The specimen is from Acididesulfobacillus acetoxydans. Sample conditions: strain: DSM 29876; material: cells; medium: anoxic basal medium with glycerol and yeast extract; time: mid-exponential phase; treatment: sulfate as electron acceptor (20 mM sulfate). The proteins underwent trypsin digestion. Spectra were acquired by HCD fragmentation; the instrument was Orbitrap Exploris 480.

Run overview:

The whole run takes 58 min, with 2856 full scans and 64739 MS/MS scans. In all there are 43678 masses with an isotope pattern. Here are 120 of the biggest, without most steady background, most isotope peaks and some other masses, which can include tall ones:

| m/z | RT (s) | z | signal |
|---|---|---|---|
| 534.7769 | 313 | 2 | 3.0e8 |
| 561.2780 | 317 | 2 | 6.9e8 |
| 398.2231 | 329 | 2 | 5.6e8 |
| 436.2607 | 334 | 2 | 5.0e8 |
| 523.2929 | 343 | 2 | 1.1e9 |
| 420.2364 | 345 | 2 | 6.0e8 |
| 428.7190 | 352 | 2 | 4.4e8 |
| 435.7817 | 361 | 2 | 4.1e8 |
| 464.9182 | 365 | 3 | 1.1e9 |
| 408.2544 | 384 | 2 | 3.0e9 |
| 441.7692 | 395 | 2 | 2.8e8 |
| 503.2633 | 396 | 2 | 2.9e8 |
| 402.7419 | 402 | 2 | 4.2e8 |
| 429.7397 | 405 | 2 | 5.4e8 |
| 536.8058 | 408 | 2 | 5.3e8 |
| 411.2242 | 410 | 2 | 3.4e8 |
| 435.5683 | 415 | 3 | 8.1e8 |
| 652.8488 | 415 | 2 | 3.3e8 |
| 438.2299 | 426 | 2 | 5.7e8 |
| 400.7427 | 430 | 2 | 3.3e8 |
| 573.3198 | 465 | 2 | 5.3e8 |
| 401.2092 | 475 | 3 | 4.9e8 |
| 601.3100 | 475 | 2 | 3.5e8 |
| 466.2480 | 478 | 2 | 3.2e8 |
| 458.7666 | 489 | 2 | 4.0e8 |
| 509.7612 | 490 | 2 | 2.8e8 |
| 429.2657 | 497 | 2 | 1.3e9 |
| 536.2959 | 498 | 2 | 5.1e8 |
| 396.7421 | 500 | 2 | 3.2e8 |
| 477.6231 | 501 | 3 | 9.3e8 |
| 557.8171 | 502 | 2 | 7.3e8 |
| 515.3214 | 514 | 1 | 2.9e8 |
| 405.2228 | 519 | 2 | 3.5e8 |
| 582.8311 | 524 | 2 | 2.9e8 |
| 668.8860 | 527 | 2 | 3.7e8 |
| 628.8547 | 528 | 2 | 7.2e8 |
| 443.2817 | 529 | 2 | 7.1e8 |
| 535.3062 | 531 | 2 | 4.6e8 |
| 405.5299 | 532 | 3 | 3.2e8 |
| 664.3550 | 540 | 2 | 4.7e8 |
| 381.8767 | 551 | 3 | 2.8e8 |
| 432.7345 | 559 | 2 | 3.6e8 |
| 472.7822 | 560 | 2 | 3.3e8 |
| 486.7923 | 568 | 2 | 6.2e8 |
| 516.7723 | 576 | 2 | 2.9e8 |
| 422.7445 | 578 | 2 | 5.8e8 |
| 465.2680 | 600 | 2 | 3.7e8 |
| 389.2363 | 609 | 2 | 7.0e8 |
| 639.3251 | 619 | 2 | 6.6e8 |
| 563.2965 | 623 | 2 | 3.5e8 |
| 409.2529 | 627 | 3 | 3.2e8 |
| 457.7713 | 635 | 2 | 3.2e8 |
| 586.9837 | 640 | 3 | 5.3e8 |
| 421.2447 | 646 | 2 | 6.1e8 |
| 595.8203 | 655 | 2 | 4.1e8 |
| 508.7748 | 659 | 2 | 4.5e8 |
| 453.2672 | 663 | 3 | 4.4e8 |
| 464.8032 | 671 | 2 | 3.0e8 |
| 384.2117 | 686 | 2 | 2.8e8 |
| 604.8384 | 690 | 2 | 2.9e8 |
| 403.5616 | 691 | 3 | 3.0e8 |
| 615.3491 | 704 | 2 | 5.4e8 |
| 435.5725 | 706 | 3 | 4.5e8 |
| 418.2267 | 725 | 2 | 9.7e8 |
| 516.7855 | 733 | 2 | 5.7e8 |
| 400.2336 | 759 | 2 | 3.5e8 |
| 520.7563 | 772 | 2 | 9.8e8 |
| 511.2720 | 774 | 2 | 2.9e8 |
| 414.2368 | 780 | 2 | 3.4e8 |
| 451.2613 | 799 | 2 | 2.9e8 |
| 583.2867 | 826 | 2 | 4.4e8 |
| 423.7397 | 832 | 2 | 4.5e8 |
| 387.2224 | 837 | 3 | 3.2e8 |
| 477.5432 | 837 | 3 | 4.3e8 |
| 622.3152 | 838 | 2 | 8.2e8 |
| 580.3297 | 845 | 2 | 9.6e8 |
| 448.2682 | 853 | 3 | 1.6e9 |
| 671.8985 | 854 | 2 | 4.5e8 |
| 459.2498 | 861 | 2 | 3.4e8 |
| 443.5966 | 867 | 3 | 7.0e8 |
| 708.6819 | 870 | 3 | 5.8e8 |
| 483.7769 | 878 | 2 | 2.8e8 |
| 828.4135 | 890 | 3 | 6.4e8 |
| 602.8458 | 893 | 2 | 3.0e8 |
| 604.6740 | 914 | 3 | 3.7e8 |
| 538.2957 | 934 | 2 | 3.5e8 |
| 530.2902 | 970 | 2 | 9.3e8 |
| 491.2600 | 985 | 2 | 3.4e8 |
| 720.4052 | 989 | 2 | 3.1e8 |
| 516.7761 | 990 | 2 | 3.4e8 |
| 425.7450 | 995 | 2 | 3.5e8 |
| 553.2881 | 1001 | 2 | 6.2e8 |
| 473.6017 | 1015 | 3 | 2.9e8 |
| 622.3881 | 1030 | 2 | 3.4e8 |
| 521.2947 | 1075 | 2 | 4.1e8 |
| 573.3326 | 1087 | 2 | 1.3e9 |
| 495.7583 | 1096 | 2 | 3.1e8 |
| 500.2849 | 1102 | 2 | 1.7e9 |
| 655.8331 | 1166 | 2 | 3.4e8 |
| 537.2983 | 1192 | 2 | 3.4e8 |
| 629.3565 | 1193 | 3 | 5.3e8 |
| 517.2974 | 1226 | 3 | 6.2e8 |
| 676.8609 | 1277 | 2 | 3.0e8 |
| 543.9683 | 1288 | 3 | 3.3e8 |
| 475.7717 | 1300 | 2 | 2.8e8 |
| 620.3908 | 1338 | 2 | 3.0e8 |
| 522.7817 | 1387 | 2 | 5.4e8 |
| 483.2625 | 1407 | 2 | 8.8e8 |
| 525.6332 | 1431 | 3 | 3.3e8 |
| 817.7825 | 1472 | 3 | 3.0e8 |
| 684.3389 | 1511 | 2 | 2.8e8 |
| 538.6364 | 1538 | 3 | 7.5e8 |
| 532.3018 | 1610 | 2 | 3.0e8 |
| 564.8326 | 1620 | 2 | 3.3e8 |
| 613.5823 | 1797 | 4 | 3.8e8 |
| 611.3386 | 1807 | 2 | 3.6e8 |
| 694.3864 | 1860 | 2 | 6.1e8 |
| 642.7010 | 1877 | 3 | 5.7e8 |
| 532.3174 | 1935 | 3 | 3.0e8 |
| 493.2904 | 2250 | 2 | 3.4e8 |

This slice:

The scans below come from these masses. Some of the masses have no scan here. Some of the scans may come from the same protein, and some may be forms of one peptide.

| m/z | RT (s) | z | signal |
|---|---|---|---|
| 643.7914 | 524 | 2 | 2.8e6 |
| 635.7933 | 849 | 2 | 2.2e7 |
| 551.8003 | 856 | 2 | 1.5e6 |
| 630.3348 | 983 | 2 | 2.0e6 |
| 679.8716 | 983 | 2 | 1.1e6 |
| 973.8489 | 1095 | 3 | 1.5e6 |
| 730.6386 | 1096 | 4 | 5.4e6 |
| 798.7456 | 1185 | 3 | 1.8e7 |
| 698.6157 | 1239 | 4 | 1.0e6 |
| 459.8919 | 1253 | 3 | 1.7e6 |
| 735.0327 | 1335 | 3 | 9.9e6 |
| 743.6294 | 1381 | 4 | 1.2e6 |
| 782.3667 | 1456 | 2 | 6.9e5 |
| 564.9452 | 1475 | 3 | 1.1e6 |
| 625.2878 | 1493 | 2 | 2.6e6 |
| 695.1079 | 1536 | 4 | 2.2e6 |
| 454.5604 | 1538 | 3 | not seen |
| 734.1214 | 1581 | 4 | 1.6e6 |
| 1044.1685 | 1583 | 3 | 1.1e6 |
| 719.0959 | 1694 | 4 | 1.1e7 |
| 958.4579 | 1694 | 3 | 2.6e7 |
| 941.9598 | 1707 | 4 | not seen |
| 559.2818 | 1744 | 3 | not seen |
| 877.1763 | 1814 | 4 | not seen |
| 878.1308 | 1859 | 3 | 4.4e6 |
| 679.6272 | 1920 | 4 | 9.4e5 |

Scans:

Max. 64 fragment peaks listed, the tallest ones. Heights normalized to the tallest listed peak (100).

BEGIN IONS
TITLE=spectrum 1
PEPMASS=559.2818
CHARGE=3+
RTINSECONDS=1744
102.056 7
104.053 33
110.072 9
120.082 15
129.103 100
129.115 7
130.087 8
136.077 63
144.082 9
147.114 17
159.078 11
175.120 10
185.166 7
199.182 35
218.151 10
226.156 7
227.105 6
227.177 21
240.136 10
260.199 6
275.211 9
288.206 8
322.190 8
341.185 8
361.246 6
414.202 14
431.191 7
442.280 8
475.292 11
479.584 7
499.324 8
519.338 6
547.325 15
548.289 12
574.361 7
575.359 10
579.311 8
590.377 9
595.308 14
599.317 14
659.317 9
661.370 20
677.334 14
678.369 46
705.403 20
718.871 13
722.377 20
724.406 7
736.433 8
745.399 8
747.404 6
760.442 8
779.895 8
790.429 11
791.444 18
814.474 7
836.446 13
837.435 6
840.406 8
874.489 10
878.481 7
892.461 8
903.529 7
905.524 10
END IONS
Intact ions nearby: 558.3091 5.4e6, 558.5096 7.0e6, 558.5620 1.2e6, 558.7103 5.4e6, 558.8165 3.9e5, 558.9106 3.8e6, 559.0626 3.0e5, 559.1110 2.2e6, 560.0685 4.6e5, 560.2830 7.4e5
Interpreted peaks: imm. M = 104.053, imm. F = 120.082, y1-H2O = 129.103, y1-NH3 = 130.087, imm. Y = 136.077, y1 = 147.114, a2 = 159.078, y2 = 275.211, y4 = 519.338, y5 = 590.377, b6-H2O = 659.317, b6 = 677.334, y6 = 705.403, y7 = 836.446, b7 = 840.406
Leading candidate: DAKFQSYMDALMKK, 99%
Source protein: peptidylprolyl isomerase (DEACI_0531, A0A8S0XV02)

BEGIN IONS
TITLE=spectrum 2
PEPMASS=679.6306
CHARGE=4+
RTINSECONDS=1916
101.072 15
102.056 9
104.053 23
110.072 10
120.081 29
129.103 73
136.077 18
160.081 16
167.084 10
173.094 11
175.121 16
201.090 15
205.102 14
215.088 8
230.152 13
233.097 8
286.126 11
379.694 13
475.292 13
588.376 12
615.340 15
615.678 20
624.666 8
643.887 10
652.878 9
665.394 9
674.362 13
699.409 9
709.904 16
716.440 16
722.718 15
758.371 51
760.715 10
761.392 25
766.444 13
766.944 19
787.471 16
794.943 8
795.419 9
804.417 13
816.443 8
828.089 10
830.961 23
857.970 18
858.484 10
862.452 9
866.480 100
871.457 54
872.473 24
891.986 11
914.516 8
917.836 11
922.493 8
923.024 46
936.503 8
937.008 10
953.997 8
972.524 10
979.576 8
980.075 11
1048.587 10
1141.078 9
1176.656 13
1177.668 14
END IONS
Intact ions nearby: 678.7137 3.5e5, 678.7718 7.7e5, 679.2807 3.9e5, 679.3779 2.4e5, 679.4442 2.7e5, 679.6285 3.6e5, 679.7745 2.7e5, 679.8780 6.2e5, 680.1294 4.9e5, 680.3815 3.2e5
Interpreted peaks: imm. Q = 101.072, imm. E = 102.056, imm. F = 120.081, y1-H2O = 129.103, int. AE-CO = 173.094, int. AE = 201.090, b2 = 230.152, b7 2+ = 379.694, y4 = 475.292, y5 = 588.376, y17 3+ = 615.678, y12 2+ = 652.878, y6-NH3 = 699.409, y13 2+ = 709.904, y6 = 716.440, b7 = 758.371, y14 2+ = 766.444, y14 2+ M+1 = 766.944, y7 = 787.471, y15 2+ = 830.961, y16-NH3 2+ = 857.970, y16 2+ = 866.480, b8 = 871.457, y17-NH3 2+ = 914.516, y17 2+ = 923.024, y18 2+ = 979.576, y18 2+ M+1 = 980.075, y9 = 1048.587, y11 = 1176.656, y11 M+1 = 1177.668
Leading candidate: TKAEAEQIIAELNKGANFAQLAKEK, 99%
Source protein: peptidylprolyl isomerase (DEACI_0531, A0A8S0XV02)

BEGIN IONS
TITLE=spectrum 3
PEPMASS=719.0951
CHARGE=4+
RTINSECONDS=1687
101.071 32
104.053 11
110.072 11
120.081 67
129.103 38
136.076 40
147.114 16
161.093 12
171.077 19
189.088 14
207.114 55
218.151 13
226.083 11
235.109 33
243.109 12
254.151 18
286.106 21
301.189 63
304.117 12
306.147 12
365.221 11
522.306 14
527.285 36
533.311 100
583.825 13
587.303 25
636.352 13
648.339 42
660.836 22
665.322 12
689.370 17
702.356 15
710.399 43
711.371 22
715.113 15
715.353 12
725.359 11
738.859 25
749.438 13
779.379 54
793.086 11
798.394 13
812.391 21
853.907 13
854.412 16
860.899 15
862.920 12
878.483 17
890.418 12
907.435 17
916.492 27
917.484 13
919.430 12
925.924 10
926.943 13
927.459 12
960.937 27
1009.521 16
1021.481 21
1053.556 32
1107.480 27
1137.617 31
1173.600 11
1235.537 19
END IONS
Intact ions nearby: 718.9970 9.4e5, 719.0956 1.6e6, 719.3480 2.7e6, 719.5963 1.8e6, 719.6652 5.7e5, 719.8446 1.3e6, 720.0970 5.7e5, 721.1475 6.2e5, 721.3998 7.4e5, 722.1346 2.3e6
Interpreted peaks: imm. Q = 101.071, imm. M = 104.053, imm. F = 120.081, y1-H2O = 129.103, y1 = 147.114, a2 = 161.093, b2-H2O = 171.077, b2 = 189.088, y2 = 218.151, b3-H2O = 286.106, b3 = 304.117, y3 = 365.221, y5 = 533.311, y6 = 648.339, b14 2+ = 665.322, b15 2+ = 738.859, y7 = 779.379, b16 2+ = 812.391, b17-H2O 2+ = 853.907, b17-H2O 2+ M+1 = 854.412, b17 2+ = 862.920, y8-NH3 = 890.418, y8 = 907.435, b18 2+ = 926.943, y9 = 1021.481
Leading candidate: STDPGSKDKGGELGFFTQNQMDPAFAK, 99%
Source protein: peptidylprolyl isomerase (DEACI_0531, A0A8S0XV02)

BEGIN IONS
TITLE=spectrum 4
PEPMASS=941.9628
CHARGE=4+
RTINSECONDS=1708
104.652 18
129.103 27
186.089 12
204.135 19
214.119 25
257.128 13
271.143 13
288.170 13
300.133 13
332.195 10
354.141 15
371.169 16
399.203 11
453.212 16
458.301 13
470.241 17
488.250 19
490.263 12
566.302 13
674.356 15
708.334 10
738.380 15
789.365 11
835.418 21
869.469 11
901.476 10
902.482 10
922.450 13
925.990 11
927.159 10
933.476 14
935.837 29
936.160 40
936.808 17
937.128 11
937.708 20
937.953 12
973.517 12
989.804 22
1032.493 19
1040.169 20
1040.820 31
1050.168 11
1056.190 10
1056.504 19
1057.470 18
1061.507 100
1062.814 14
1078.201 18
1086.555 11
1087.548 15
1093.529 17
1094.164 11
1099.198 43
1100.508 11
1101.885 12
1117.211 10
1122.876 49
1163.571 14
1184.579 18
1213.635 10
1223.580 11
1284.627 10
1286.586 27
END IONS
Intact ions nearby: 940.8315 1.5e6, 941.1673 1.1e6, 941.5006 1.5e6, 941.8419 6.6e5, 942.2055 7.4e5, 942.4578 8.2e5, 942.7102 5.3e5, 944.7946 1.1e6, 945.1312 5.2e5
Interpreted peaks: y1-H2O = 129.103, int. GQ = 186.089, y2 = 204.135, b2 = 214.119, int. GQA = 257.128, b3 = 271.143, int. NGQ = 300.133, y3 = 332.195, int. NGQA = 371.169, b4 = 399.203, b5-NH3 = 453.212, b5 = 470.241, y5 = 490.263, b6-NH3 = 566.302, y7 = 738.380, y14 2+ = 789.365, b26 3+ = 922.450, parent-NH3 4+ = 937.708, b18 2+ = 937.953, y27 3+ = 989.804, y28 3+ = 1032.493, y10 = 1057.470, y29 3+ = 1061.507, y30 3+ = 1099.198, y31 3+ = 1122.876, y33 3+ = 1184.579, y12 = 1286.586
Leading candidate: VNGQAISQSDFDQRVAASEALYKTQGM[Oxidation]DFTSAQGK, 90%
Source protein: peptidylprolyl isomerase (DEACI_0531, A0A8S0XV02)

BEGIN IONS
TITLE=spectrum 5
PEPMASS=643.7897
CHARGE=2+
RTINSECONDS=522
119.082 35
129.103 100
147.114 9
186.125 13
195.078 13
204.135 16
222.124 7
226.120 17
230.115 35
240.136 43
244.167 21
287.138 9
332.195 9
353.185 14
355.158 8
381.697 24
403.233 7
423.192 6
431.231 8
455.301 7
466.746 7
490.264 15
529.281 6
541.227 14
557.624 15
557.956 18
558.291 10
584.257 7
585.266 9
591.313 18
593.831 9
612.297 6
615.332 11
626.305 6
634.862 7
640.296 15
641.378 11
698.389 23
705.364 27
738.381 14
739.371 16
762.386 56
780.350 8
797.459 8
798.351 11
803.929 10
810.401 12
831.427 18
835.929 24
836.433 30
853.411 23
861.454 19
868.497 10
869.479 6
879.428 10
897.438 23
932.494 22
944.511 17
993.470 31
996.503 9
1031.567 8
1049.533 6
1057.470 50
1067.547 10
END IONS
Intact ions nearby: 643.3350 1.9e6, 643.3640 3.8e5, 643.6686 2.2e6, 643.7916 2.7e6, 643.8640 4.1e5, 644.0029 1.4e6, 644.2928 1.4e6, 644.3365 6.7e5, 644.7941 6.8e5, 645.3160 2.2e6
Compared with scan 4, this peptide measures about 2478.26 Da lighter. The peaks in common include that scan's y2, y3, y5, y7 and y10.
Interpreted peaks: y1-H2O = 129.103, y1 = 147.114, y2-H2O = 186.125, y2 = 204.135, b2 = 230.115, b3 = 287.138, y3 = 332.195, y4 = 403.233, y5 = 490.264, y11-H2O 2+ = 584.257, y6 = 591.313, y7 = 738.381, y8 = 853.411, y10-CH4SO = 993.470, y10 = 1057.470
Leading candidate: TQGM[Oxidation]DFTSAQGK, 99%
Source protein: peptidylprolyl isomerase (DEACI_0531, A0A8S0XV02)
Likely interfering peptide: EKPQEGEVVAVGPGKM[Oxidation]EK (3+), giving y3 = 423.192, y6 = 705.364, y7 = 762.386, y8 = 861.454, b8 = 897.438, y9 = 932.494, b9 = 996.503, y10 = 1031.567, b10 = 1067.547

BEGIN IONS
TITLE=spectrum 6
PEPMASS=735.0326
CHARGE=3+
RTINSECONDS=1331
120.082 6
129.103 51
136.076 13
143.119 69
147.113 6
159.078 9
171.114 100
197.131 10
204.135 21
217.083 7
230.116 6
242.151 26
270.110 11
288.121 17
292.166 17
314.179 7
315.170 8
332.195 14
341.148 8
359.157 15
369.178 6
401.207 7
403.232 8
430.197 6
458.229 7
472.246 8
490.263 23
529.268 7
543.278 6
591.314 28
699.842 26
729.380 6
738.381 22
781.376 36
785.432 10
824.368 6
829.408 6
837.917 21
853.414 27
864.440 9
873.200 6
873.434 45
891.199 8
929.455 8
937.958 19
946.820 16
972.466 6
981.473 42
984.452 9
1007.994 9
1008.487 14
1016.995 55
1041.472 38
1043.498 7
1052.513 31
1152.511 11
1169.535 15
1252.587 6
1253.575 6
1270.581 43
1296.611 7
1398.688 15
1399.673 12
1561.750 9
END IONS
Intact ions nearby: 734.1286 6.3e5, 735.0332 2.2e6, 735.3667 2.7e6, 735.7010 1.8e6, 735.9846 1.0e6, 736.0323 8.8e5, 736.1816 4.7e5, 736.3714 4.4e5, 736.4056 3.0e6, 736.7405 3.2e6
Against scan 5, this peptide measures about 916.51 Da heavier. The peaks in common include scan 5's y1, y2, y3, y4, y5, y6, y7 and y8.
Interpreted peaks: imm. F = 120.082, y1-H2O = 129.103, imm. Y = 136.076, a2 = 143.119, y1 = 147.113, int. AS = 159.078, b2 = 171.114, y2 = 204.135, int. SE = 217.083, int. TQ = 230.116, b3 = 242.151, int. ASE-H2O = 270.110, int. ASE = 288.121, int. YK = 292.166, y3-NH3 = 315.170, y3 = 332.195, int. AASE = 359.157, int. SEAL = 401.207, y4 = 403.232, b5 = 458.229, y5 = 490.263, b6 = 529.268, y6 = 591.314, y13 2+ = 699.842, y7 = 738.381, y14 2+ = 781.376, y15-NH3 2+ = 829.408, y15 2+ = 837.917, y8 = 853.414, y16-H2O 2+ = 864.440, y16 2+ = 873.434, y17-NH3 2+ = 929.455, y17 2+ = 937.958, y18-H2O 2+ = 972.466, y18 2+ = 981.473, y9 = 984.452, y19-H2O 2+ = 1007.994, y19-NH3 2+ = 1008.487, y19 2+ = 1016.995, y10 = 1041.472, y20-H2O 2+ = 1043.498, y20 2+ = 1052.513, y11-NH3 = 1152.511, y11 = 1169.535, y12 = 1270.581, y13 = 1398.688, y14 = 1561.750
Leading candidate: VAASEALYKTQGMDFTSAQGK, 99%
Source protein: peptidylprolyl isomerase (DEACI_0531, A0A8S0XV02)

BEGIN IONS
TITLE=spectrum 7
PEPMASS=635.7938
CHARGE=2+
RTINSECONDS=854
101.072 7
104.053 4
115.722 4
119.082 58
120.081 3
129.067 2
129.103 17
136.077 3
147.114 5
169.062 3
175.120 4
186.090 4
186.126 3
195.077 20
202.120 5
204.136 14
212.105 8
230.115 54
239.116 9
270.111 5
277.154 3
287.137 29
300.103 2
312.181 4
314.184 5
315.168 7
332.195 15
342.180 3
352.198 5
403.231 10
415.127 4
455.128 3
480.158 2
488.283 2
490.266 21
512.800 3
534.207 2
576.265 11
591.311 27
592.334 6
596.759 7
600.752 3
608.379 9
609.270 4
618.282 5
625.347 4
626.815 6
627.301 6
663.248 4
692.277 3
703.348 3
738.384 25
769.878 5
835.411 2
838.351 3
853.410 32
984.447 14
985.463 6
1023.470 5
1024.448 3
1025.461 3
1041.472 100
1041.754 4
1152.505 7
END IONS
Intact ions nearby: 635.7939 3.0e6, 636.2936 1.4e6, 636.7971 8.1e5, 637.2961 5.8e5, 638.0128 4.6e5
Against scan 5, the neutral mass is about 15.99 Da lighter. The peaks in common include that scan's y1, y2, y3, y4, y5, y6, y7 and y8. Moved by the same mass: scan 5's y10 to 1041.472.
Interpreted peaks: imm. Q = 101.072, imm. M = 104.053, imm. F = 120.081, y1-H2O = 129.103, y1 = 147.114, int. QG = 186.090, y2-H2O = 186.126, a2 = 202.120, y2 = 204.136, b2-H2O = 212.105, b2 = 230.115, b3-NH3 = 270.111, b3 = 287.137, y3-H2O = 314.184, y3-NH3 = 315.168, y3 = 332.195, y4 = 403.231, y5 = 490.266, y11-H2O 2+ = 576.265, y6 = 591.311, b6-NH3 = 663.248, y7 = 738.384, y8 = 853.410, y9 = 984.447, y10-H2O = 1023.470, y10-NH3 = 1024.448, y10-NH3 M+1 = 1025.461, y10 = 1041.472, y11-NH3 = 1152.505
Leading candidate: TQGMDFTSAQGK, 99%
Source protein: peptidylprolyl isomerase (DEACI_0531, A0A8S0XV02)

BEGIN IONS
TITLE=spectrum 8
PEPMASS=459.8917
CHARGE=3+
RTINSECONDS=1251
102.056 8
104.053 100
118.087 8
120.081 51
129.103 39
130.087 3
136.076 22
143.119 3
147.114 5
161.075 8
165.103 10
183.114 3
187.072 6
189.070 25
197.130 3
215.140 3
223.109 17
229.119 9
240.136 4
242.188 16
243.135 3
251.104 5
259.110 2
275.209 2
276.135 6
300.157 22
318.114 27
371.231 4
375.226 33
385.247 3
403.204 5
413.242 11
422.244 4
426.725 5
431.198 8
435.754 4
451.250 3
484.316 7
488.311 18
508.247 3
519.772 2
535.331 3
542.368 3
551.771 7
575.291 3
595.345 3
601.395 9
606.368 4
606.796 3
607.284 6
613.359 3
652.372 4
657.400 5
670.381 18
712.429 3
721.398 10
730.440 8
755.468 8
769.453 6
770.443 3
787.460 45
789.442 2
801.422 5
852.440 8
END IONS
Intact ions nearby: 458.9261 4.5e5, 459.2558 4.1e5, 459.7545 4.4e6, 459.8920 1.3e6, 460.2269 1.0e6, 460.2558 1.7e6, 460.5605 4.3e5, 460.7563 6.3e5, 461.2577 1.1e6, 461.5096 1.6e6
Interpreted peaks: imm. M = 104.053, imm. F = 120.081, y1-H2O = 129.103, y1-NH3 = 130.087, imm. Y = 136.076, y1 = 147.114, b2-NH3 = 259.110, y2 = 275.209, b2 = 276.135, int. DAL = 300.157, int. MDA = 318.114, y3 = 422.244, y7 2+ = 426.725, int. MDAL = 431.198, y9-CH4SO 2+ = 519.772, y4 = 535.331, y5-CH4SO = 542.368, y9 2+ = 551.771, y5 = 606.368, y10-H2O 2+ = 606.796, y6-CH4SO = 657.400, y6 = 721.398, y7 = 852.440
Leading candidate: FQSYMDALM[Oxidation]KK, 99%
Source protein: peptidylprolyl isomerase (DEACI_0531, A0A8S0XV02)

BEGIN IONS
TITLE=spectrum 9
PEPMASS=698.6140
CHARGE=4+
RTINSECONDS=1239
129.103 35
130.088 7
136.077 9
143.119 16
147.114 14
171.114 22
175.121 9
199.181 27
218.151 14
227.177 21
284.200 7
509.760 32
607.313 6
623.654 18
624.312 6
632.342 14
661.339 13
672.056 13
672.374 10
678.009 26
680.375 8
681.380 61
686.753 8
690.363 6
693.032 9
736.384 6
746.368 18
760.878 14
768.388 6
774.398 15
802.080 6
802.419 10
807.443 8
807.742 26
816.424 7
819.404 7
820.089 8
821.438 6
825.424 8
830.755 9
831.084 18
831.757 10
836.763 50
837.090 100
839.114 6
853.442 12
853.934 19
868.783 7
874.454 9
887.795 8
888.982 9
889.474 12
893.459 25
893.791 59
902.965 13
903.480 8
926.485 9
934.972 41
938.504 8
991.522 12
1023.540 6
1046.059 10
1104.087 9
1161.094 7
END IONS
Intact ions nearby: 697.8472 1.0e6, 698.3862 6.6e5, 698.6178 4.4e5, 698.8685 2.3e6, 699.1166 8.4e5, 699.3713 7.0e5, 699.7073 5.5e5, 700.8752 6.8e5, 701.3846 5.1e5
Interpreted peaks: y1-H2O = 129.103, y1-NH3 = 130.088, a2 = 143.119, y1 = 147.114, b2 = 171.114, y2 = 218.151, b3 = 284.200, y12 2+ = 632.342, y22 3+ = 807.742, y15-NH3 2+ = 816.424, y23 3+ = 836.763, y23 3+ M+1 = 837.090, y24 3+ = 874.454, y16 2+ = 888.982, y25 3+ = 893.459, y25 3+ M+1 = 893.791, y17 2+ = 938.504, y19 2+ = 1046.059
Leading candidate: LGLSTNDSQVKQQEAGLKQNFGTEAK, 90%
Source protein: peptidylprolyl isomerase (DEACI_0531, A0A8S0XV02)

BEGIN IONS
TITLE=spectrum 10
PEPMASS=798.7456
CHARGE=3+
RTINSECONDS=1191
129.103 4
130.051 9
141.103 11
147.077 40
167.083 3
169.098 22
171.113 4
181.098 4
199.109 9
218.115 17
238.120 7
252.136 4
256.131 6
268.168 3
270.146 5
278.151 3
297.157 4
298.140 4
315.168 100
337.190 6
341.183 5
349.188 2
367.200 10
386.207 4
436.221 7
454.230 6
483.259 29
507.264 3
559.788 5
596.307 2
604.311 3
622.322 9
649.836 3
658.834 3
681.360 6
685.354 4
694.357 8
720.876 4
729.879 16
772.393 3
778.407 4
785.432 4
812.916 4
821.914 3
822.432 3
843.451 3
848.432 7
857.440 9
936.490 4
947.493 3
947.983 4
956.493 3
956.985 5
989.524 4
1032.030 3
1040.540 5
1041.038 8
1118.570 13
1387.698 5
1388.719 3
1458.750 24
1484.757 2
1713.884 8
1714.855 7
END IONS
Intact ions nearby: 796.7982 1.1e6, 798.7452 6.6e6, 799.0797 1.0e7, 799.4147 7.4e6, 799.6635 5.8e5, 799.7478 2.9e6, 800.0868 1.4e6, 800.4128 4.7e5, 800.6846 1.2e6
Interpreted peaks: y1-NH3 = 130.051, int. AP-CO = 141.103, y1 = 147.077, int. AP = 169.098, int. PT-CO = 171.113, int. PT-H2O = 181.098, int. PT = 199.109, y2 = 218.115, int. APS-H2O = 238.120, int. PTA-H2O = 252.136, int. APS = 256.131, b3-H2O = 268.168, int. PTA = 270.146, y3-H2O = 297.157, y3-NH3 = 298.140, y3 = 315.168, int. PAPA = 337.190, int. PTAA = 341.183, int. APTP = 367.200, y4 = 386.207, int. PSAPT = 454.230, y5 = 483.259, b10 2+ = 559.788, b12-H2O 2+ = 649.836, b12 2+ = 658.834, y7 = 681.360, b13-H2O 2+ = 685.354, b13 2+ = 694.357, b14-H2O 2+ = 720.876, b14 2+ = 729.879, b15 2+ = 778.407, b7 = 785.432, b16-H2O 2+ = 812.916, b16 2+ = 821.914, b17-H2O 2+ = 848.432, b17 2+ = 857.440, y10 = 936.490, b19-H2O 2+ = 947.493, b19-NH3 2+ = 947.983, b19 2+ = 956.493, b9 = 989.524, b21-NH3 2+ = 1032.030, b21 2+ = 1040.540, b21 2+ M+1 = 1041.038, b10 = 1118.570, b13 = 1387.698, b14 = 1458.750, b17 = 1713.884
Leading candidate: ATIKYAHGFEPTAAPSAPTPAPAQ, 99%
Source protein: peptidylprolyl isomerase (DEACI_0531, A0A8S0XV02)

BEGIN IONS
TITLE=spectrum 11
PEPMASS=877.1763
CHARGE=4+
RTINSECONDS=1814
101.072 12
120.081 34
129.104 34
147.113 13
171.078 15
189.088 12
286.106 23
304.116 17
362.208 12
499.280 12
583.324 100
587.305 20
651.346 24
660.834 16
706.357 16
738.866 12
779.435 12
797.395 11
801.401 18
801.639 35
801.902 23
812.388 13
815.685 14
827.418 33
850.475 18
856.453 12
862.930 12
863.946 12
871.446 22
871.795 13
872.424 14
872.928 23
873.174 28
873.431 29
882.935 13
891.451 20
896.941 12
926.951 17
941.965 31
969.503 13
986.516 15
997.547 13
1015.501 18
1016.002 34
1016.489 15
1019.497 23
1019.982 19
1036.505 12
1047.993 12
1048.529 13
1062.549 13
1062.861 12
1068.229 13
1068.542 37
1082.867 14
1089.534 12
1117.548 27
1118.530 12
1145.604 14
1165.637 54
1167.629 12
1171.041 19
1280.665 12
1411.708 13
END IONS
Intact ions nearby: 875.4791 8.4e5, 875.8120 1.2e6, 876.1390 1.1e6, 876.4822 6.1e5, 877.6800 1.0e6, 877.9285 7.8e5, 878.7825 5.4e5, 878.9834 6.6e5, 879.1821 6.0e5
Against scan 3, this peptide measures about 632.32 Da heavier. Recurring here: scan 3's b2, b3, b15 2+, b16 2+, b18 2+ and y1. Shifted by that mass: scan 3's y2 to 850.475 (y8 here), y3 to 997.547 (y9 here), y5 to 1165.637 (y11 here), y6 to 1280.665 (y12 here), y7 to 1411.708 (y13 here).
Interpreted peaks: imm. Q = 101.072, imm. F = 120.081, y1-H2O = 129.104, y1 = 147.113, b2-H2O = 171.078, b2 = 189.088, b3-H2O = 286.106, b3 = 304.116, y3 = 362.208, y9 2+ = 499.280, y11 2+ = 583.324, y6 = 651.346, y13 2+ = 706.357, b15 2+ = 738.866, y7 = 779.435, y30 4+ = 801.401, b16 2+ = 812.388, y15 2+ = 827.418, y8 = 850.475, parent-NH3 4+ = 872.928, parent-NH3 4+ M+1 = 873.174, parent-NH3 4+ M+2 = 873.431, y16-NH3 2+ = 882.935, y16 2+ = 891.451, b18 2+ = 926.951, y17 2+ = 941.965, y9 = 997.547, y18 2+ = 1015.501, y18 2+ M+1 = 1016.002, b20 2+ = 1047.993, y20 2+ = 1117.548, y11 = 1165.637, b22 2+ = 1171.041, y12 = 1280.665, y13 = 1411.708
Leading candidate: STDPGSKDKGGELGFFTQNQMDPAFAKAAFSQK, 99%
Source protein: peptidylprolyl isomerase (DEACI_0531, A0A8S0XV02)

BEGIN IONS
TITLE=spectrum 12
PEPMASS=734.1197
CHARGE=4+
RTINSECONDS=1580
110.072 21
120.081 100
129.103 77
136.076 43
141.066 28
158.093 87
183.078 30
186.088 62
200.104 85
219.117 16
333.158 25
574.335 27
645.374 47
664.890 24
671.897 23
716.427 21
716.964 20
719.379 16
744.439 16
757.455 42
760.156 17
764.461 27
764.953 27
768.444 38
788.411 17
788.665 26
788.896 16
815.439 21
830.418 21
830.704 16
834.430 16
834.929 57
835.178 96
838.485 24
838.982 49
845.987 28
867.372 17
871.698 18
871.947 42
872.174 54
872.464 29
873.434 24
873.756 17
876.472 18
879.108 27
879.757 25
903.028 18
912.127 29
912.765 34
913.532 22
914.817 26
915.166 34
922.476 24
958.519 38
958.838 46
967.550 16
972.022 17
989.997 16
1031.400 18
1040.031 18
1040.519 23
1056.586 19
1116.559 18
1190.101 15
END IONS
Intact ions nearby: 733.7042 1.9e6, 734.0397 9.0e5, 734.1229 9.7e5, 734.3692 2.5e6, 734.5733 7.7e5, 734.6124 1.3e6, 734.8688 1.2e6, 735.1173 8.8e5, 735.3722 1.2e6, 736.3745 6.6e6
Interpreted peaks: imm. F = 120.081, y1-H2O = 129.103, imm. Y = 136.076, b2-NH3 = 183.078, b2 = 200.104, y13 2+ = 788.896, y7-H2O = 834.430, y23 3+ = 879.108, y24 3+ = 912.127, y18 2+ = 1040.031
Leading candidate: AQVEQDALTSAKDAKFQSYM[Oxidation]DALMKK, 30% or AQVEQDALTSAKDAKFQSYMDALM[Oxidation]KK, 25% or none of these, 45%
The peaks do not settle the modification site.
Source protein: peptidylprolyl isomerase (DEACI_0531, A0A8S0XV02), if the peptide is right

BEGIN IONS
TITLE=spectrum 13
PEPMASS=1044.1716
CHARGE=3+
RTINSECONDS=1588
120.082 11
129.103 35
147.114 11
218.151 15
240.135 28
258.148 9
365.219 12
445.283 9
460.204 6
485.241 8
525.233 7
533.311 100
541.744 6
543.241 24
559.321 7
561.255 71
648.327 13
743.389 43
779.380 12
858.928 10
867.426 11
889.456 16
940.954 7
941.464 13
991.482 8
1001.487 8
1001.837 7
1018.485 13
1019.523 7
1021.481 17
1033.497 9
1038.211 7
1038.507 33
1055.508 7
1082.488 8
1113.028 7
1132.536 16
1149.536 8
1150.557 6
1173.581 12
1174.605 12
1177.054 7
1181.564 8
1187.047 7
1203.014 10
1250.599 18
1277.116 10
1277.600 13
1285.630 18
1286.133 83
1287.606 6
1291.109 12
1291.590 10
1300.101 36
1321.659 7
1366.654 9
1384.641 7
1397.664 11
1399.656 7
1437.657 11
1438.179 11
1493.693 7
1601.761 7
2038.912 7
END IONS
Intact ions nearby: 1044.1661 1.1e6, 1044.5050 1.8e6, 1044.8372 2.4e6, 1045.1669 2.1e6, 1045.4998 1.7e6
Against scan 3, this peptide measures about 257.14 Da heavier. Shared peaks include that scan's y1, y2, y3, y5, y6, y7 and y9. Moved by the same mass, divided by the ion's charge: scan 3's b3 to 561.255 (b5 here), b15 2+ to 867.426 (b17 2+ here), b16 2+ to 940.954 (b18 2+ here), b17 2+ to 991.482 (b19 2+ here), b18 2+ to 1055.508 (b20 2+ here).
Interpreted peaks: imm. F = 120.082, y1-H2O = 129.103, y1 = 147.114, y2 = 218.151, b2-H2O = 240.135, b2 = 258.148, y3 = 365.219, int. PGSKD = 485.241, y5 = 533.311, b5-H2O = 543.241, b5 = 561.255, y6 = 648.327, y7 = 779.380, b17-NH3 2+ = 858.928, b17 2+ = 867.426, b18 2+ = 940.954, b18 2+ M+1 = 941.464, b19 2+ = 991.482, y9 = 1021.481, parent-NH3 3+ = 1038.507, b20 2+ = 1055.508, y10-NH3 = 1132.536, y10 = 1149.536, b11 = 1173.581, y11 = 1250.599, y24-NH3 2+ = 1277.116, y24 2+ = 1285.630, b13 = 1287.606, b24-NH3 2+ = 1291.109, y26-H2O 2+ = 1384.641, y12 = 1397.664, b14-NH3 = 1399.656, y14 = 1601.761
Leading candidate: EKSTDPGSKDKGGELGFFTQNQMDPAFAK, 99%
Source protein: peptidylprolyl isomerase (DEACI_0531, A0A8S0XV02)

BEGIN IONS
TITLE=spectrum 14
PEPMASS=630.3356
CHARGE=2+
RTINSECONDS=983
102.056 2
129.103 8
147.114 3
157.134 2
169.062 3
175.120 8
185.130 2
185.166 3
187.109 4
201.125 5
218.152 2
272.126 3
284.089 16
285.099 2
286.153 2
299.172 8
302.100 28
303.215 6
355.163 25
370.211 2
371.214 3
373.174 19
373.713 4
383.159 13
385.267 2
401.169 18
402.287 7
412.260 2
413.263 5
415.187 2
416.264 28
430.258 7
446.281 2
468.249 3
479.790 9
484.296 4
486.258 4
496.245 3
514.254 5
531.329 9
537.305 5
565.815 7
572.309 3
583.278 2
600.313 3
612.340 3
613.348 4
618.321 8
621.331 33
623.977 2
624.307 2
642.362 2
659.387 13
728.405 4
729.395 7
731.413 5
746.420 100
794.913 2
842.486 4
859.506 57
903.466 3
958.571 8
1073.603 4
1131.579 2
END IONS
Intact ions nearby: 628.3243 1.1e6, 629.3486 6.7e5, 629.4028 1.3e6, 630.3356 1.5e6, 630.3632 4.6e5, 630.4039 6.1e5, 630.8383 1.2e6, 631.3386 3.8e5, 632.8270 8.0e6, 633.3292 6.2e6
Interpreted peaks: a1 = 102.056, y1-H2O = 129.103, y1 = 147.114, b2-H2O = 169.062, int. IS = 201.125, int. GDV = 272.126, b3-H2O = 284.089, b3 = 302.100, y2 = 303.215, a4 = 373.174, y6 2+ = 373.713, b4-H2O = 383.159, b4 = 401.169, y3 = 402.287, y7 2+ = 430.258, y8 2+ = 479.790, a5 = 486.258, b5-H2O = 496.245, b5 = 514.254, y4 = 531.329, y9 2+ = 537.305, y10 2+ = 565.815, b6-H2O = 583.278, parent-H2O 2+ = 621.331, y5-NH3 = 642.362, y5 = 659.387, y6-H2O = 728.405, y6-NH3 = 729.395, y6 = 746.420, y7-NH3 = 842.486, y7 = 859.506, y8 = 958.571, y9 = 1073.603
Leading candidate: EGDVISQEVRK, 99%
Source protein: peptidylprolyl isomerase (DEACI_0531, A0A8S0XV02)

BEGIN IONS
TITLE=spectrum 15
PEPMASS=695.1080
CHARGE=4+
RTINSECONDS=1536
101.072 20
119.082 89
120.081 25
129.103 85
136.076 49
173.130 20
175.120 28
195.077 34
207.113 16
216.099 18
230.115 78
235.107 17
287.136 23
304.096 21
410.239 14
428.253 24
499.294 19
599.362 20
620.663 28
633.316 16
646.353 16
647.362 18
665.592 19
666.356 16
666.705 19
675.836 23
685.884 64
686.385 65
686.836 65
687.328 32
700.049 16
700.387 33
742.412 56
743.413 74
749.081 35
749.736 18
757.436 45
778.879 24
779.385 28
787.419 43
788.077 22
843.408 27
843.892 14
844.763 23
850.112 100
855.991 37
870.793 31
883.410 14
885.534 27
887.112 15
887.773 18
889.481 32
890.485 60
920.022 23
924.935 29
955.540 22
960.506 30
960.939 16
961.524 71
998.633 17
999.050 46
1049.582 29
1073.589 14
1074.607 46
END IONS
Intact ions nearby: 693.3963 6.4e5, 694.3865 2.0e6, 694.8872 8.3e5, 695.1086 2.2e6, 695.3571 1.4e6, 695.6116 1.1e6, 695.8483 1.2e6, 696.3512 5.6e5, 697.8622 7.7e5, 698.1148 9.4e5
Interpreted peaks: imm. Q = 101.072, imm. F = 120.081, y1 = 175.120, b2 = 230.115, b3 = 287.136, int. GMD = 304.096, y10 2+ = 599.362, y19 3+ = 700.049, y19 3+ M+1 = 700.387, y20 3+ = 749.081, y6 = 757.436, y21 3+ = 787.419, y23 3+ = 850.112, y15 2+ = 855.991, y7 = 885.534, y16 2+ = 920.022, y17 2+ = 955.540, y18 2+ = 999.050, y19 2+ = 1049.582
Leading candidate: TQGMDFTSAQGKQAEAQLKNNILQR, 99%
Source protein: peptidylprolyl isomerase (DEACI_0531, A0A8S0XV02)
Likely interfering peptide: EGKLAFPEELVR (2+), giving b4 = 428.253, b5 = 499.294, y6 = 742.412, b7 = 743.413, y7 = 889.481

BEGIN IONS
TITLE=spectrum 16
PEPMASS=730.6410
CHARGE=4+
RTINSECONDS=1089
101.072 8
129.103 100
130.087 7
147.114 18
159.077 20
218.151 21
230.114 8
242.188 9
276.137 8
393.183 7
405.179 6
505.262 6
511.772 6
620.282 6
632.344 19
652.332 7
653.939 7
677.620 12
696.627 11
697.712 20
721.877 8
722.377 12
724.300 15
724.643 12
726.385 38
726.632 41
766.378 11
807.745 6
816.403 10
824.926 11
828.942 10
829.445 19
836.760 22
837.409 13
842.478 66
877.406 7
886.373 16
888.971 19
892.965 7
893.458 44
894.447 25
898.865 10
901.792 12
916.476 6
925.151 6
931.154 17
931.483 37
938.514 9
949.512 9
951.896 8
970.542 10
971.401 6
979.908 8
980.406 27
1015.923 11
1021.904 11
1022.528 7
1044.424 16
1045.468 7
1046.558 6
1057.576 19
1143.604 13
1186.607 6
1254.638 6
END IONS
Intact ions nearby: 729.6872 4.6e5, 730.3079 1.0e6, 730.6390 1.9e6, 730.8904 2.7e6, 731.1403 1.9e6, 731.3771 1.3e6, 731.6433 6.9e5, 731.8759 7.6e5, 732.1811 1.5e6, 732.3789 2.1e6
Compared with scan 9, this peptide measures about 128.11 Da heavier. Shared peaks include scan 9's y1, y2, y12 2+, y16 2+, y17 2+, y22 3+, y23 3+ and y25 3+.
Interpreted peaks: imm. Q = 101.072, y1-H2O = 129.103, y1-NH3 = 130.087, y1 = 147.114, int. GT = 159.077, y2 = 218.151, b2 = 242.188, y5 = 505.262, y9 2+ = 511.772, y12 2+ = 632.344, y6 = 652.332, y19 3+ = 697.712, parent-NH3 4+ = 726.385, parent-NH3 4+ M+1 = 726.632, y7 = 766.378, y22 3+ = 807.745, y15-NH3 2+ = 816.403, y15 2+ = 824.926, b15 2+ = 828.942, b8 = 829.445, y23 3+ = 836.760, y8-NH3 = 877.406, y16 2+ = 888.971, b17 2+ = 892.965, y25 3+ = 893.458, y8 = 894.447, b9 = 916.476, b26 3+ = 925.151, y26 3+ = 931.154, y26 3+ M+1 = 931.483, y17 2+ = 938.514, b18 2+ = 949.512, y9 = 1022.528, b11 = 1143.604, y23 2+ = 1254.638
Leading candidate: KLGLSTNDSQVKQQEAGLKQNFGTEAK, 99%
Source protein: peptidylprolyl isomerase (DEACI_0531, A0A8S0XV02)

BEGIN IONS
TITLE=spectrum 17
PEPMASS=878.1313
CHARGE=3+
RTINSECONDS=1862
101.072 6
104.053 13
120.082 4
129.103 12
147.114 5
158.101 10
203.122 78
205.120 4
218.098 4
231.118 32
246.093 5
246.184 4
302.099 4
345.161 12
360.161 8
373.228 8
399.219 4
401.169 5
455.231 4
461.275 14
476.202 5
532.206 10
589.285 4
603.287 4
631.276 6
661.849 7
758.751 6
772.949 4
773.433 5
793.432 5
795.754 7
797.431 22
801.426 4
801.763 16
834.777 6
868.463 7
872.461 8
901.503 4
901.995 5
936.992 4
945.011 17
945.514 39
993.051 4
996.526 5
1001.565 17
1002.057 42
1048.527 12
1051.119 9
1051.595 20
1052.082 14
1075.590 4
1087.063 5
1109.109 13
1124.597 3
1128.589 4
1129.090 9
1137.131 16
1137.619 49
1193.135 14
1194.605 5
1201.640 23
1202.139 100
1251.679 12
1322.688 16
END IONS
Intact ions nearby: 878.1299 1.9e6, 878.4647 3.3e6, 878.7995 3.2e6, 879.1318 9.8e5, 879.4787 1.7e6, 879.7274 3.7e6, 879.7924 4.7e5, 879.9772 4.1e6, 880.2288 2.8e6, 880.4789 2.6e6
Interpreted peaks: imm. Q = 101.072, imm. M = 104.053, y1-H2O = 129.103, y1 = 147.114, a2 = 203.122, b2 = 231.118, y2 = 246.184, int. EGD = 302.099, b3 = 360.161, int. VEGD = 401.169, y4 = 461.275, b5 = 532.206, a6 = 603.287, b6 = 631.276, y14 2+ = 772.949, y22 3+ = 801.426, parent-NH3 3+ = 872.461, y16 2+ = 901.503, y17 2+ = 945.011, y17 2+ M+1 = 945.514, y18-NH3 2+ = 993.051, y18 2+ = 1001.565, y10 = 1048.527, y21-NH3 2+ = 1128.589, y21-NH3 2+ M+1 = 1129.090, y21 2+ = 1137.131, y22-NH3 2+ = 1193.135, y22 2+ = 1201.640
Leading candidate: MVEGDVISQEVRKLGLSTNDSQVK, 90%
Source protein: peptidylprolyl isomerase (DEACI_0531, A0A8S0XV02)

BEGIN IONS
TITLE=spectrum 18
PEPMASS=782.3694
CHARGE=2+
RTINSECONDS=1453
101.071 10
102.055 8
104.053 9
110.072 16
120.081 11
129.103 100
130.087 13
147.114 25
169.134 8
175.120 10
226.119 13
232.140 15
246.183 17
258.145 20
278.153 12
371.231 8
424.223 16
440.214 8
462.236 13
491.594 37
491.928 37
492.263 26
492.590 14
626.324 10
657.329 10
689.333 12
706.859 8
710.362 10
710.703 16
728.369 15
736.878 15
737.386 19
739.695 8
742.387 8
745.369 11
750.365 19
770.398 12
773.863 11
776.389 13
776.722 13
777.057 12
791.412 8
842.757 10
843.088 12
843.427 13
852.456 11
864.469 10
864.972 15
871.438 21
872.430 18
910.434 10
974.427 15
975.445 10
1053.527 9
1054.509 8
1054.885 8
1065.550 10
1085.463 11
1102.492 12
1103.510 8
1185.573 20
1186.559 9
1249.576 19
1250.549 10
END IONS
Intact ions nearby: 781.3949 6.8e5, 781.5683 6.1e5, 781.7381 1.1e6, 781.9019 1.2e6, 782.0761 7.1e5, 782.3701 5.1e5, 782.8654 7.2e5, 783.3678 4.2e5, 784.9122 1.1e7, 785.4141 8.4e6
Interpreted peaks: imm. Q = 101.071, imm. M = 104.053, imm. F = 120.081, y1-H2O = 129.103, y1-NH3 = 130.087, y1 = 147.114, y2 = 278.153, b4 = 462.236, y11-CH4SO 2+ = 657.329, y11 2+ = 689.333, parent-CH4SO 2+ = 750.365, parent-NH3 2+ = 773.863, y8-CH4SO = 910.434, y8 = 974.427, y9-NH3 = 1085.463, y9 = 1102.492, y10 = 1249.576
Leading candidate: DAKFQSYM[Oxidation]DALMK, 95%
Source protein: peptidylprolyl isomerase (DEACI_0531, A0A8S0XV02)

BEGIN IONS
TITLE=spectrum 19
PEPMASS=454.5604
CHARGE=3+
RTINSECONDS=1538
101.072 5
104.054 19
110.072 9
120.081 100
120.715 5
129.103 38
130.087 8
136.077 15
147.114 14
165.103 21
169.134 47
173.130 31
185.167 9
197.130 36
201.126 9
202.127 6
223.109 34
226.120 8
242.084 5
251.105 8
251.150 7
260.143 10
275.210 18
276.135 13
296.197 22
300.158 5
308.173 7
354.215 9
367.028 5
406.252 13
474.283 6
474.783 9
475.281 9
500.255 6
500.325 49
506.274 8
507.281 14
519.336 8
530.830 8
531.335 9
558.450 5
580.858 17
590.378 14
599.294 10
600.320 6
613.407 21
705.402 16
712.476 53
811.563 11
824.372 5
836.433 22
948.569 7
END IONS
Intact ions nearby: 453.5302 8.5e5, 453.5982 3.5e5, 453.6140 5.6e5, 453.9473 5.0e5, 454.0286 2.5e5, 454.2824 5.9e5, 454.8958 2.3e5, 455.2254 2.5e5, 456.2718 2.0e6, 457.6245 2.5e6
Against scan 8, this peptide measures about 15.99 Da lighter. The peaks in common include scan 8's b2, y1 and y2. Shifted by that mass: scan 8's y3 to 406.252, y4 to 519.336, y5 to 590.378, y6 to 705.402, y7 to 836.433.
Interpreted peaks: imm. Q = 101.072, imm. M = 104.054, imm. F = 120.081, y1-H2O = 129.103, y1-NH3 = 130.087, imm. Y = 136.077, y1 = 147.114, y2 = 275.210, b2 = 276.135, int. DAL = 300.158, y3 = 406.252, y8 2+ = 500.255, y4 = 519.336, y5 = 590.378, y10-NH3 2+ = 599.294, y6 = 705.402, y7 = 836.433
Leading candidate: FQSYMDALMKK, 99%
Source protein: peptidylprolyl isomerase (DEACI_0531, A0A8S0XV02)

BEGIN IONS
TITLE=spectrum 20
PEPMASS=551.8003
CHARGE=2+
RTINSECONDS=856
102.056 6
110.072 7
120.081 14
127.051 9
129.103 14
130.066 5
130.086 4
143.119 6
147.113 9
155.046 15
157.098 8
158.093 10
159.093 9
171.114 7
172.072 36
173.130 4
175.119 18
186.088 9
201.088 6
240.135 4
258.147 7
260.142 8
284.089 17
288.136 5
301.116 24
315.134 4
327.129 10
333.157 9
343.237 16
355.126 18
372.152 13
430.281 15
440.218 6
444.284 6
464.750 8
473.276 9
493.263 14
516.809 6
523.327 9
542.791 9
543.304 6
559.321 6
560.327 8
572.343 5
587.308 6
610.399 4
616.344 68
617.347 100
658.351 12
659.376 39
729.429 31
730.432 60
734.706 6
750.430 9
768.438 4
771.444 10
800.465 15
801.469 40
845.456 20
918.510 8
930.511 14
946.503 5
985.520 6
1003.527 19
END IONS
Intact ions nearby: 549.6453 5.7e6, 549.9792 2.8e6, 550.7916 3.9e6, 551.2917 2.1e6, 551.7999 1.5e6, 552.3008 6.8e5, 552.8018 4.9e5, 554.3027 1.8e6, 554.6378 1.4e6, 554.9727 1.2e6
Interpreted peaks: a2 = 129.103, y1-NH3 = 130.086, y1 = 147.113, b2 = 157.098, imm. W = 159.093, b3-H2O = 240.135, b3 = 258.147, y3 = 343.237, y4 = 444.284, y8-H2O 2+ = 464.750, y9-H2O 2+ = 493.263, parent-H2O 2+ = 542.791, y5 = 572.343, y6 = 659.376, y7 = 845.456, y8 = 946.503, y9-H2O = 985.520, y9 = 1003.527
Leading candidate: VGTWSQTPVK, 99%
Source protein: peptidylprolyl isomerase (DEACI_0531, A0A8S0XV02)
Likely interfering peptide: GNEALGEAAIR (2+), giving b2 = 172.072, y1 = 175.119, b3 = 301.116, b4 = 372.152, y4 = 430.281, y5 = 559.321, y6 = 616.344, y7 = 729.429, y8 = 800.465

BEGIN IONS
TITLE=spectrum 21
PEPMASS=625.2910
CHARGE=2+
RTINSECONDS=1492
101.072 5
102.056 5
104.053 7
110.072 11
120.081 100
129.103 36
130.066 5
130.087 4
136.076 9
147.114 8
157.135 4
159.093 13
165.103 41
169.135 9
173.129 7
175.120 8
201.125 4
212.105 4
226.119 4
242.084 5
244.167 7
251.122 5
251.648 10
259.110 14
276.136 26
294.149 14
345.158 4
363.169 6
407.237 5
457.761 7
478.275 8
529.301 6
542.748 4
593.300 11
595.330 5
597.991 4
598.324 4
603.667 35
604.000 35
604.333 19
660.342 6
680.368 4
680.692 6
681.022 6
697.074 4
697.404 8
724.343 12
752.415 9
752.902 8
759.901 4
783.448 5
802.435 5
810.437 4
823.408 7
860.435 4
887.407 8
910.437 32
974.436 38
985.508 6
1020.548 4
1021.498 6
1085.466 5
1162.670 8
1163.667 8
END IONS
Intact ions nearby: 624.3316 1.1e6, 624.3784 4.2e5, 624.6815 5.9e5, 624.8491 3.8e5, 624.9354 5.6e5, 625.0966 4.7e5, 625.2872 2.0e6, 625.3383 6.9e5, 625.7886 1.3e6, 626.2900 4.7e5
Compared with scan 8, this peptide measures about 128.09 Da lighter. The peaks in common include that scan's b2 and y1. Moved by the same mass: scan 8's y4 to 407.237 (y3 here), y5 to 478.275 (y4 here), y6 to 593.300 (y5 here), y7 to 724.343 (y6 here).
Interpreted peaks: imm. Q = 101.072, imm. M = 104.053, imm. F = 120.081, y1-H2O = 129.103, y1-NH3 = 130.087, imm. Y = 136.076, y1 = 147.114, b2-NH3 = 259.110, b2 = 276.136, y2 = 294.149, b3-H2O = 345.158, b3 = 363.169, y3 = 407.237, y4 = 478.275, y5-CH4SO = 529.301, y9-H2O 2+ = 542.748, y5 = 593.300, y6-CH4SO = 660.342, y6 = 724.343, y7-CH4SO = 823.408, y7 = 887.407, y8-CH4SO = 910.437, y8 = 974.436, y9-NH3 = 1085.466
Leading candidate: FQSYMDALM[Oxidation]K, 99%
Source protein: peptidylprolyl isomerase (DEACI_0531, A0A8S0XV02)

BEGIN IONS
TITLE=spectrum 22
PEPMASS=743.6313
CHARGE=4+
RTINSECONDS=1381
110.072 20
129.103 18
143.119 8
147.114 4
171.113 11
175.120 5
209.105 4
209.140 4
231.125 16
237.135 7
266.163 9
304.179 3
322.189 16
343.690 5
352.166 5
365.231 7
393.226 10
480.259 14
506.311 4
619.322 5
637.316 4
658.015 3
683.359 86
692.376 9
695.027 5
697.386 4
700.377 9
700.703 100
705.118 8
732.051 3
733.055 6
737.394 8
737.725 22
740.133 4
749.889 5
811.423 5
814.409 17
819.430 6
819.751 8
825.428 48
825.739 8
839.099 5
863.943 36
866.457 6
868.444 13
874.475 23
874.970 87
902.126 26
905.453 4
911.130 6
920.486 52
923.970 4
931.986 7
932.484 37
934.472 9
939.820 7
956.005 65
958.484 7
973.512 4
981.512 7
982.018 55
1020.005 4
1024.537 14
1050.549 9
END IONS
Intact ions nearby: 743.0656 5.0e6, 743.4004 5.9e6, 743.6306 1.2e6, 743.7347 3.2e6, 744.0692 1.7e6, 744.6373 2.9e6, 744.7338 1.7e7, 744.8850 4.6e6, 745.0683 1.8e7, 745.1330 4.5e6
Interpreted peaks: y1-H2O = 129.103, a2 = 143.119, y1 = 147.114, b2 = 171.113, y15 2+ = 811.423, y16-NH3 2+ = 868.444, y17 2+ = 905.453, y26 3+ = 934.472, y19 2+ = 1020.005
Leading candidate: VAASEALYKTQGMDFTSAQGKQAEAQLK, 60% or none of these, 40%
Source protein: peptidylprolyl isomerase (DEACI_0531, A0A8S0XV02), if the peptide is right

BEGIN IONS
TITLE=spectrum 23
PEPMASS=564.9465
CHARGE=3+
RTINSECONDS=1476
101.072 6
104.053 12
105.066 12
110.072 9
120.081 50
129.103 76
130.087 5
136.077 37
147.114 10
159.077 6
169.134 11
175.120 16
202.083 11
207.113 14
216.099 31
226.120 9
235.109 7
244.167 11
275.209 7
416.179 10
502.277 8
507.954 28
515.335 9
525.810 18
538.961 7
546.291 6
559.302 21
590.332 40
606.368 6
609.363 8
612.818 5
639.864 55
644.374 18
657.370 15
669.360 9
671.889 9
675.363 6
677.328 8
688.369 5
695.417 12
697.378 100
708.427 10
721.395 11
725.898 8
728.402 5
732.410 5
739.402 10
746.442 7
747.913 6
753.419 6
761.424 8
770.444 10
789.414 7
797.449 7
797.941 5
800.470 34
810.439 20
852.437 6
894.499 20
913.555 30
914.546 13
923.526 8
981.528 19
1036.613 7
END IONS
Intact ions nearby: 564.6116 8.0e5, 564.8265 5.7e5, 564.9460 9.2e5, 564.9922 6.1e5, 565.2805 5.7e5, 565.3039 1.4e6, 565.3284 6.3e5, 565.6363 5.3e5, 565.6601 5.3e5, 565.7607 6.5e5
Interpreted peaks: imm. Q = 101.072, imm. M = 104.053, imm. F = 120.081, y1-H2O = 129.103, y1-NH3 = 130.087, imm. Y = 136.077, y1 = 147.114, a2 = 159.077, y2 = 275.209, y5 = 606.368, b6 = 677.328, y6 = 721.395, y7 = 852.437
Leading candidate: DAKFQSYMDALM[Oxidation]KK at M+1, 90%
Source protein: peptidylprolyl isomerase (DEACI_0531, A0A8S0XV02)

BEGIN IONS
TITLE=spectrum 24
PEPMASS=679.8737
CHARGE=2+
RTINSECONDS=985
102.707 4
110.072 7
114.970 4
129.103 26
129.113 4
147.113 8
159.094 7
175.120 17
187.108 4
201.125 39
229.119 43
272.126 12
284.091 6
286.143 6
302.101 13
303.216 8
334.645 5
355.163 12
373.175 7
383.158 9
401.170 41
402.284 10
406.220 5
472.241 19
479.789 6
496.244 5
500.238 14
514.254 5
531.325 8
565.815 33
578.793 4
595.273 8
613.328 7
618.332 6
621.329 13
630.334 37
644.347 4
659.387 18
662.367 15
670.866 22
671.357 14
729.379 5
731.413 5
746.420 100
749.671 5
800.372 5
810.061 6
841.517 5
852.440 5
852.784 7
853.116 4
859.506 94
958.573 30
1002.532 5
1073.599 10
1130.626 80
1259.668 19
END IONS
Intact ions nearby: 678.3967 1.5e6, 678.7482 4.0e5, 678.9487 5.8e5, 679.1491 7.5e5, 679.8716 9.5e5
Relative to scan 14, this peptide measures about 99.08 Da heavier. The two peak together, so the shorter may have broken off the longer in the ion source. The peaks in common include that scan's y4, y5, y6, y7, y8, y8 2+, y9 and y10 2+. Shifted by that mass: that scan's b3 to 401.170 (b4 here), b4 to 500.238 (b5 here), b5 to 613.328 (b6 here).
Interpreted peaks: y1-H2O = 129.103, imm. R = 129.113, y1 = 147.113, a2 = 201.125, b2 = 229.119, int. GDV = 272.126, int. EGD-H2O = 284.091, b3 = 286.143, int. EGD = 302.101, y2 = 303.216, a4 = 373.175, b4-H2O = 383.158, b4 = 401.170, y3 = 402.284, a5 = 472.241, y8 2+ = 479.789, b5 = 500.238, y4 = 531.325, y10 2+ = 565.815, b6 = 613.328, y11-H2O 2+ = 621.329, y11 2+ = 630.334, y5 = 659.387, parent-H2O 2+ = 670.866, parent-NH3 2+ = 671.357, y6 = 746.420, y7 = 859.506, y8 = 958.573, y9 = 1073.599, y10 = 1130.626, y11 = 1259.668
Leading candidate: VEGDVISQEVRK, 99%
Source protein: peptidylprolyl isomerase (DEACI_0531, A0A8S0XV02)

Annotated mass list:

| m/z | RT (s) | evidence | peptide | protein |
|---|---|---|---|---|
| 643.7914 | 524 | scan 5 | TQGM[Oxidation]DFTSAQGK | peptidylprolyl isomerase (A0A8S0XV02) |
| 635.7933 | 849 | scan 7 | TQGMDFTSAQGK | peptidylprolyl isomerase (A0A8S0XV02) |
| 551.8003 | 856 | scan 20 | VGTWSQTPVK | peptidylprolyl isomerase (A0A8S0XV02) |
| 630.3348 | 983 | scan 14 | EGDVISQEVRK | peptidylprolyl isomerase (A0A8S0XV02) |
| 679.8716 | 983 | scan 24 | VEGDVISQEVRK | peptidylprolyl isomerase (A0A8S0XV02) |
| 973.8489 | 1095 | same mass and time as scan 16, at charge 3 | KLGLSTNDSQVKQQEAGLKQNFGTEAK | peptidylprolyl isomerase (A0A8S0XV02) |
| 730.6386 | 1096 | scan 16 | KLGLSTNDSQVKQQEAGLKQNFGTEAK | peptidylprolyl isomerase (A0A8S0XV02) |
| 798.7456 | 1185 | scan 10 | ATIKYAHGFEPTAAPSAPTPAPAQ | peptidylprolyl isomerase (A0A8S0XV02) |
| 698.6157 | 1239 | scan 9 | LGLSTNDSQVKQQEAGLKQNFGTEAK | peptidylprolyl isomerase (A0A8S0XV02) |
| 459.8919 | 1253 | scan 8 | FQSYMDALM[Oxidation]KK | peptidylprolyl isomerase (A0A8S0XV02) |
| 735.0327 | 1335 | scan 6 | VAASEALYKTQGMDFTSAQGK | peptidylprolyl isomerase (A0A8S0XV02) |
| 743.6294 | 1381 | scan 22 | VAASEALYKTQGMDFTSAQGKQAEAQLK (uncertain) | peptidylprolyl isomerase (A0A8S0XV02), if the peptide is right |
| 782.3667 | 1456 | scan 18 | DAKFQSYM[Oxidation]DALMK | peptidylprolyl isomerase (A0A8S0XV02) |
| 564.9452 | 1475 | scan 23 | DAKFQSYMDALM[Oxidation]KK at M+1 | peptidylprolyl isomerase (A0A8S0XV02) |
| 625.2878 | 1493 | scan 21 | FQSYMDALM[Oxidation]K | peptidylprolyl isomerase (A0A8S0XV02) |
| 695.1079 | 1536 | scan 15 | TQGMDFTSAQGKQAEAQLKNNILQR | peptidylprolyl isomerase (A0A8S0XV02) |
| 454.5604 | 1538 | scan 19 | FQSYMDALMKK | peptidylprolyl isomerase (A0A8S0XV02) |
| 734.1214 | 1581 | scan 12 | AQVEQDALTSAKDAKFQSYM[Oxidation]DALMKK (only a guess) | peptidylprolyl isomerase (A0A8S0XV02), if the peptide is right |
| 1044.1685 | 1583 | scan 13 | EKSTDPGSKDKGGELGFFTQNQMDPAFAK | peptidylprolyl isomerase (A0A8S0XV02) |
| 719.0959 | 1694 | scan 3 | STDPGSKDKGGELGFFTQNQMDPAFAK | peptidylprolyl isomerase (A0A8S0XV02) |
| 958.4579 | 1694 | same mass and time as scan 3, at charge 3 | STDPGSKDKGGELGFFTQNQMDPAFAK | peptidylprolyl isomerase (A0A8S0XV02) |
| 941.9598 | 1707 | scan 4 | VNGQAISQSDFDQRVAASEALYKTQGM[Oxidation]DFTSAQGK | peptidylprolyl isomerase (A0A8S0XV02) |
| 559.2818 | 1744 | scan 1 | DAKFQSYMDALMKK | peptidylprolyl isomerase (A0A8S0XV02) |
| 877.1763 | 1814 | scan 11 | STDPGSKDKGGELGFFTQNQMDPAFAKAAFSQK | peptidylprolyl isomerase (A0A8S0XV02) |
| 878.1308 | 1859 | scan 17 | MVEGDVISQEVRKLGLSTNDSQVK | peptidylprolyl isomerase (A0A8S0XV02) |
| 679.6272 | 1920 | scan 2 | TKAEAEQIIAELNKGANFAQLAKEK | peptidylprolyl isomerase (A0A8S0XV02) |

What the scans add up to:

- Scans 1, 2, 3, 4, 5, 6, 7, 8, 9, 10, 11, 13, 14, 15, 16, 17, 18, 19, 20, 21, 23 and 24: 19 peptides of peptidylprolyl isomerase (DEACI_0531, A0A8S0XV02). These scans cover residues 33-119, 181-248 and 286-323 of its 323 residues. Scans 12 and 22 may belong here too.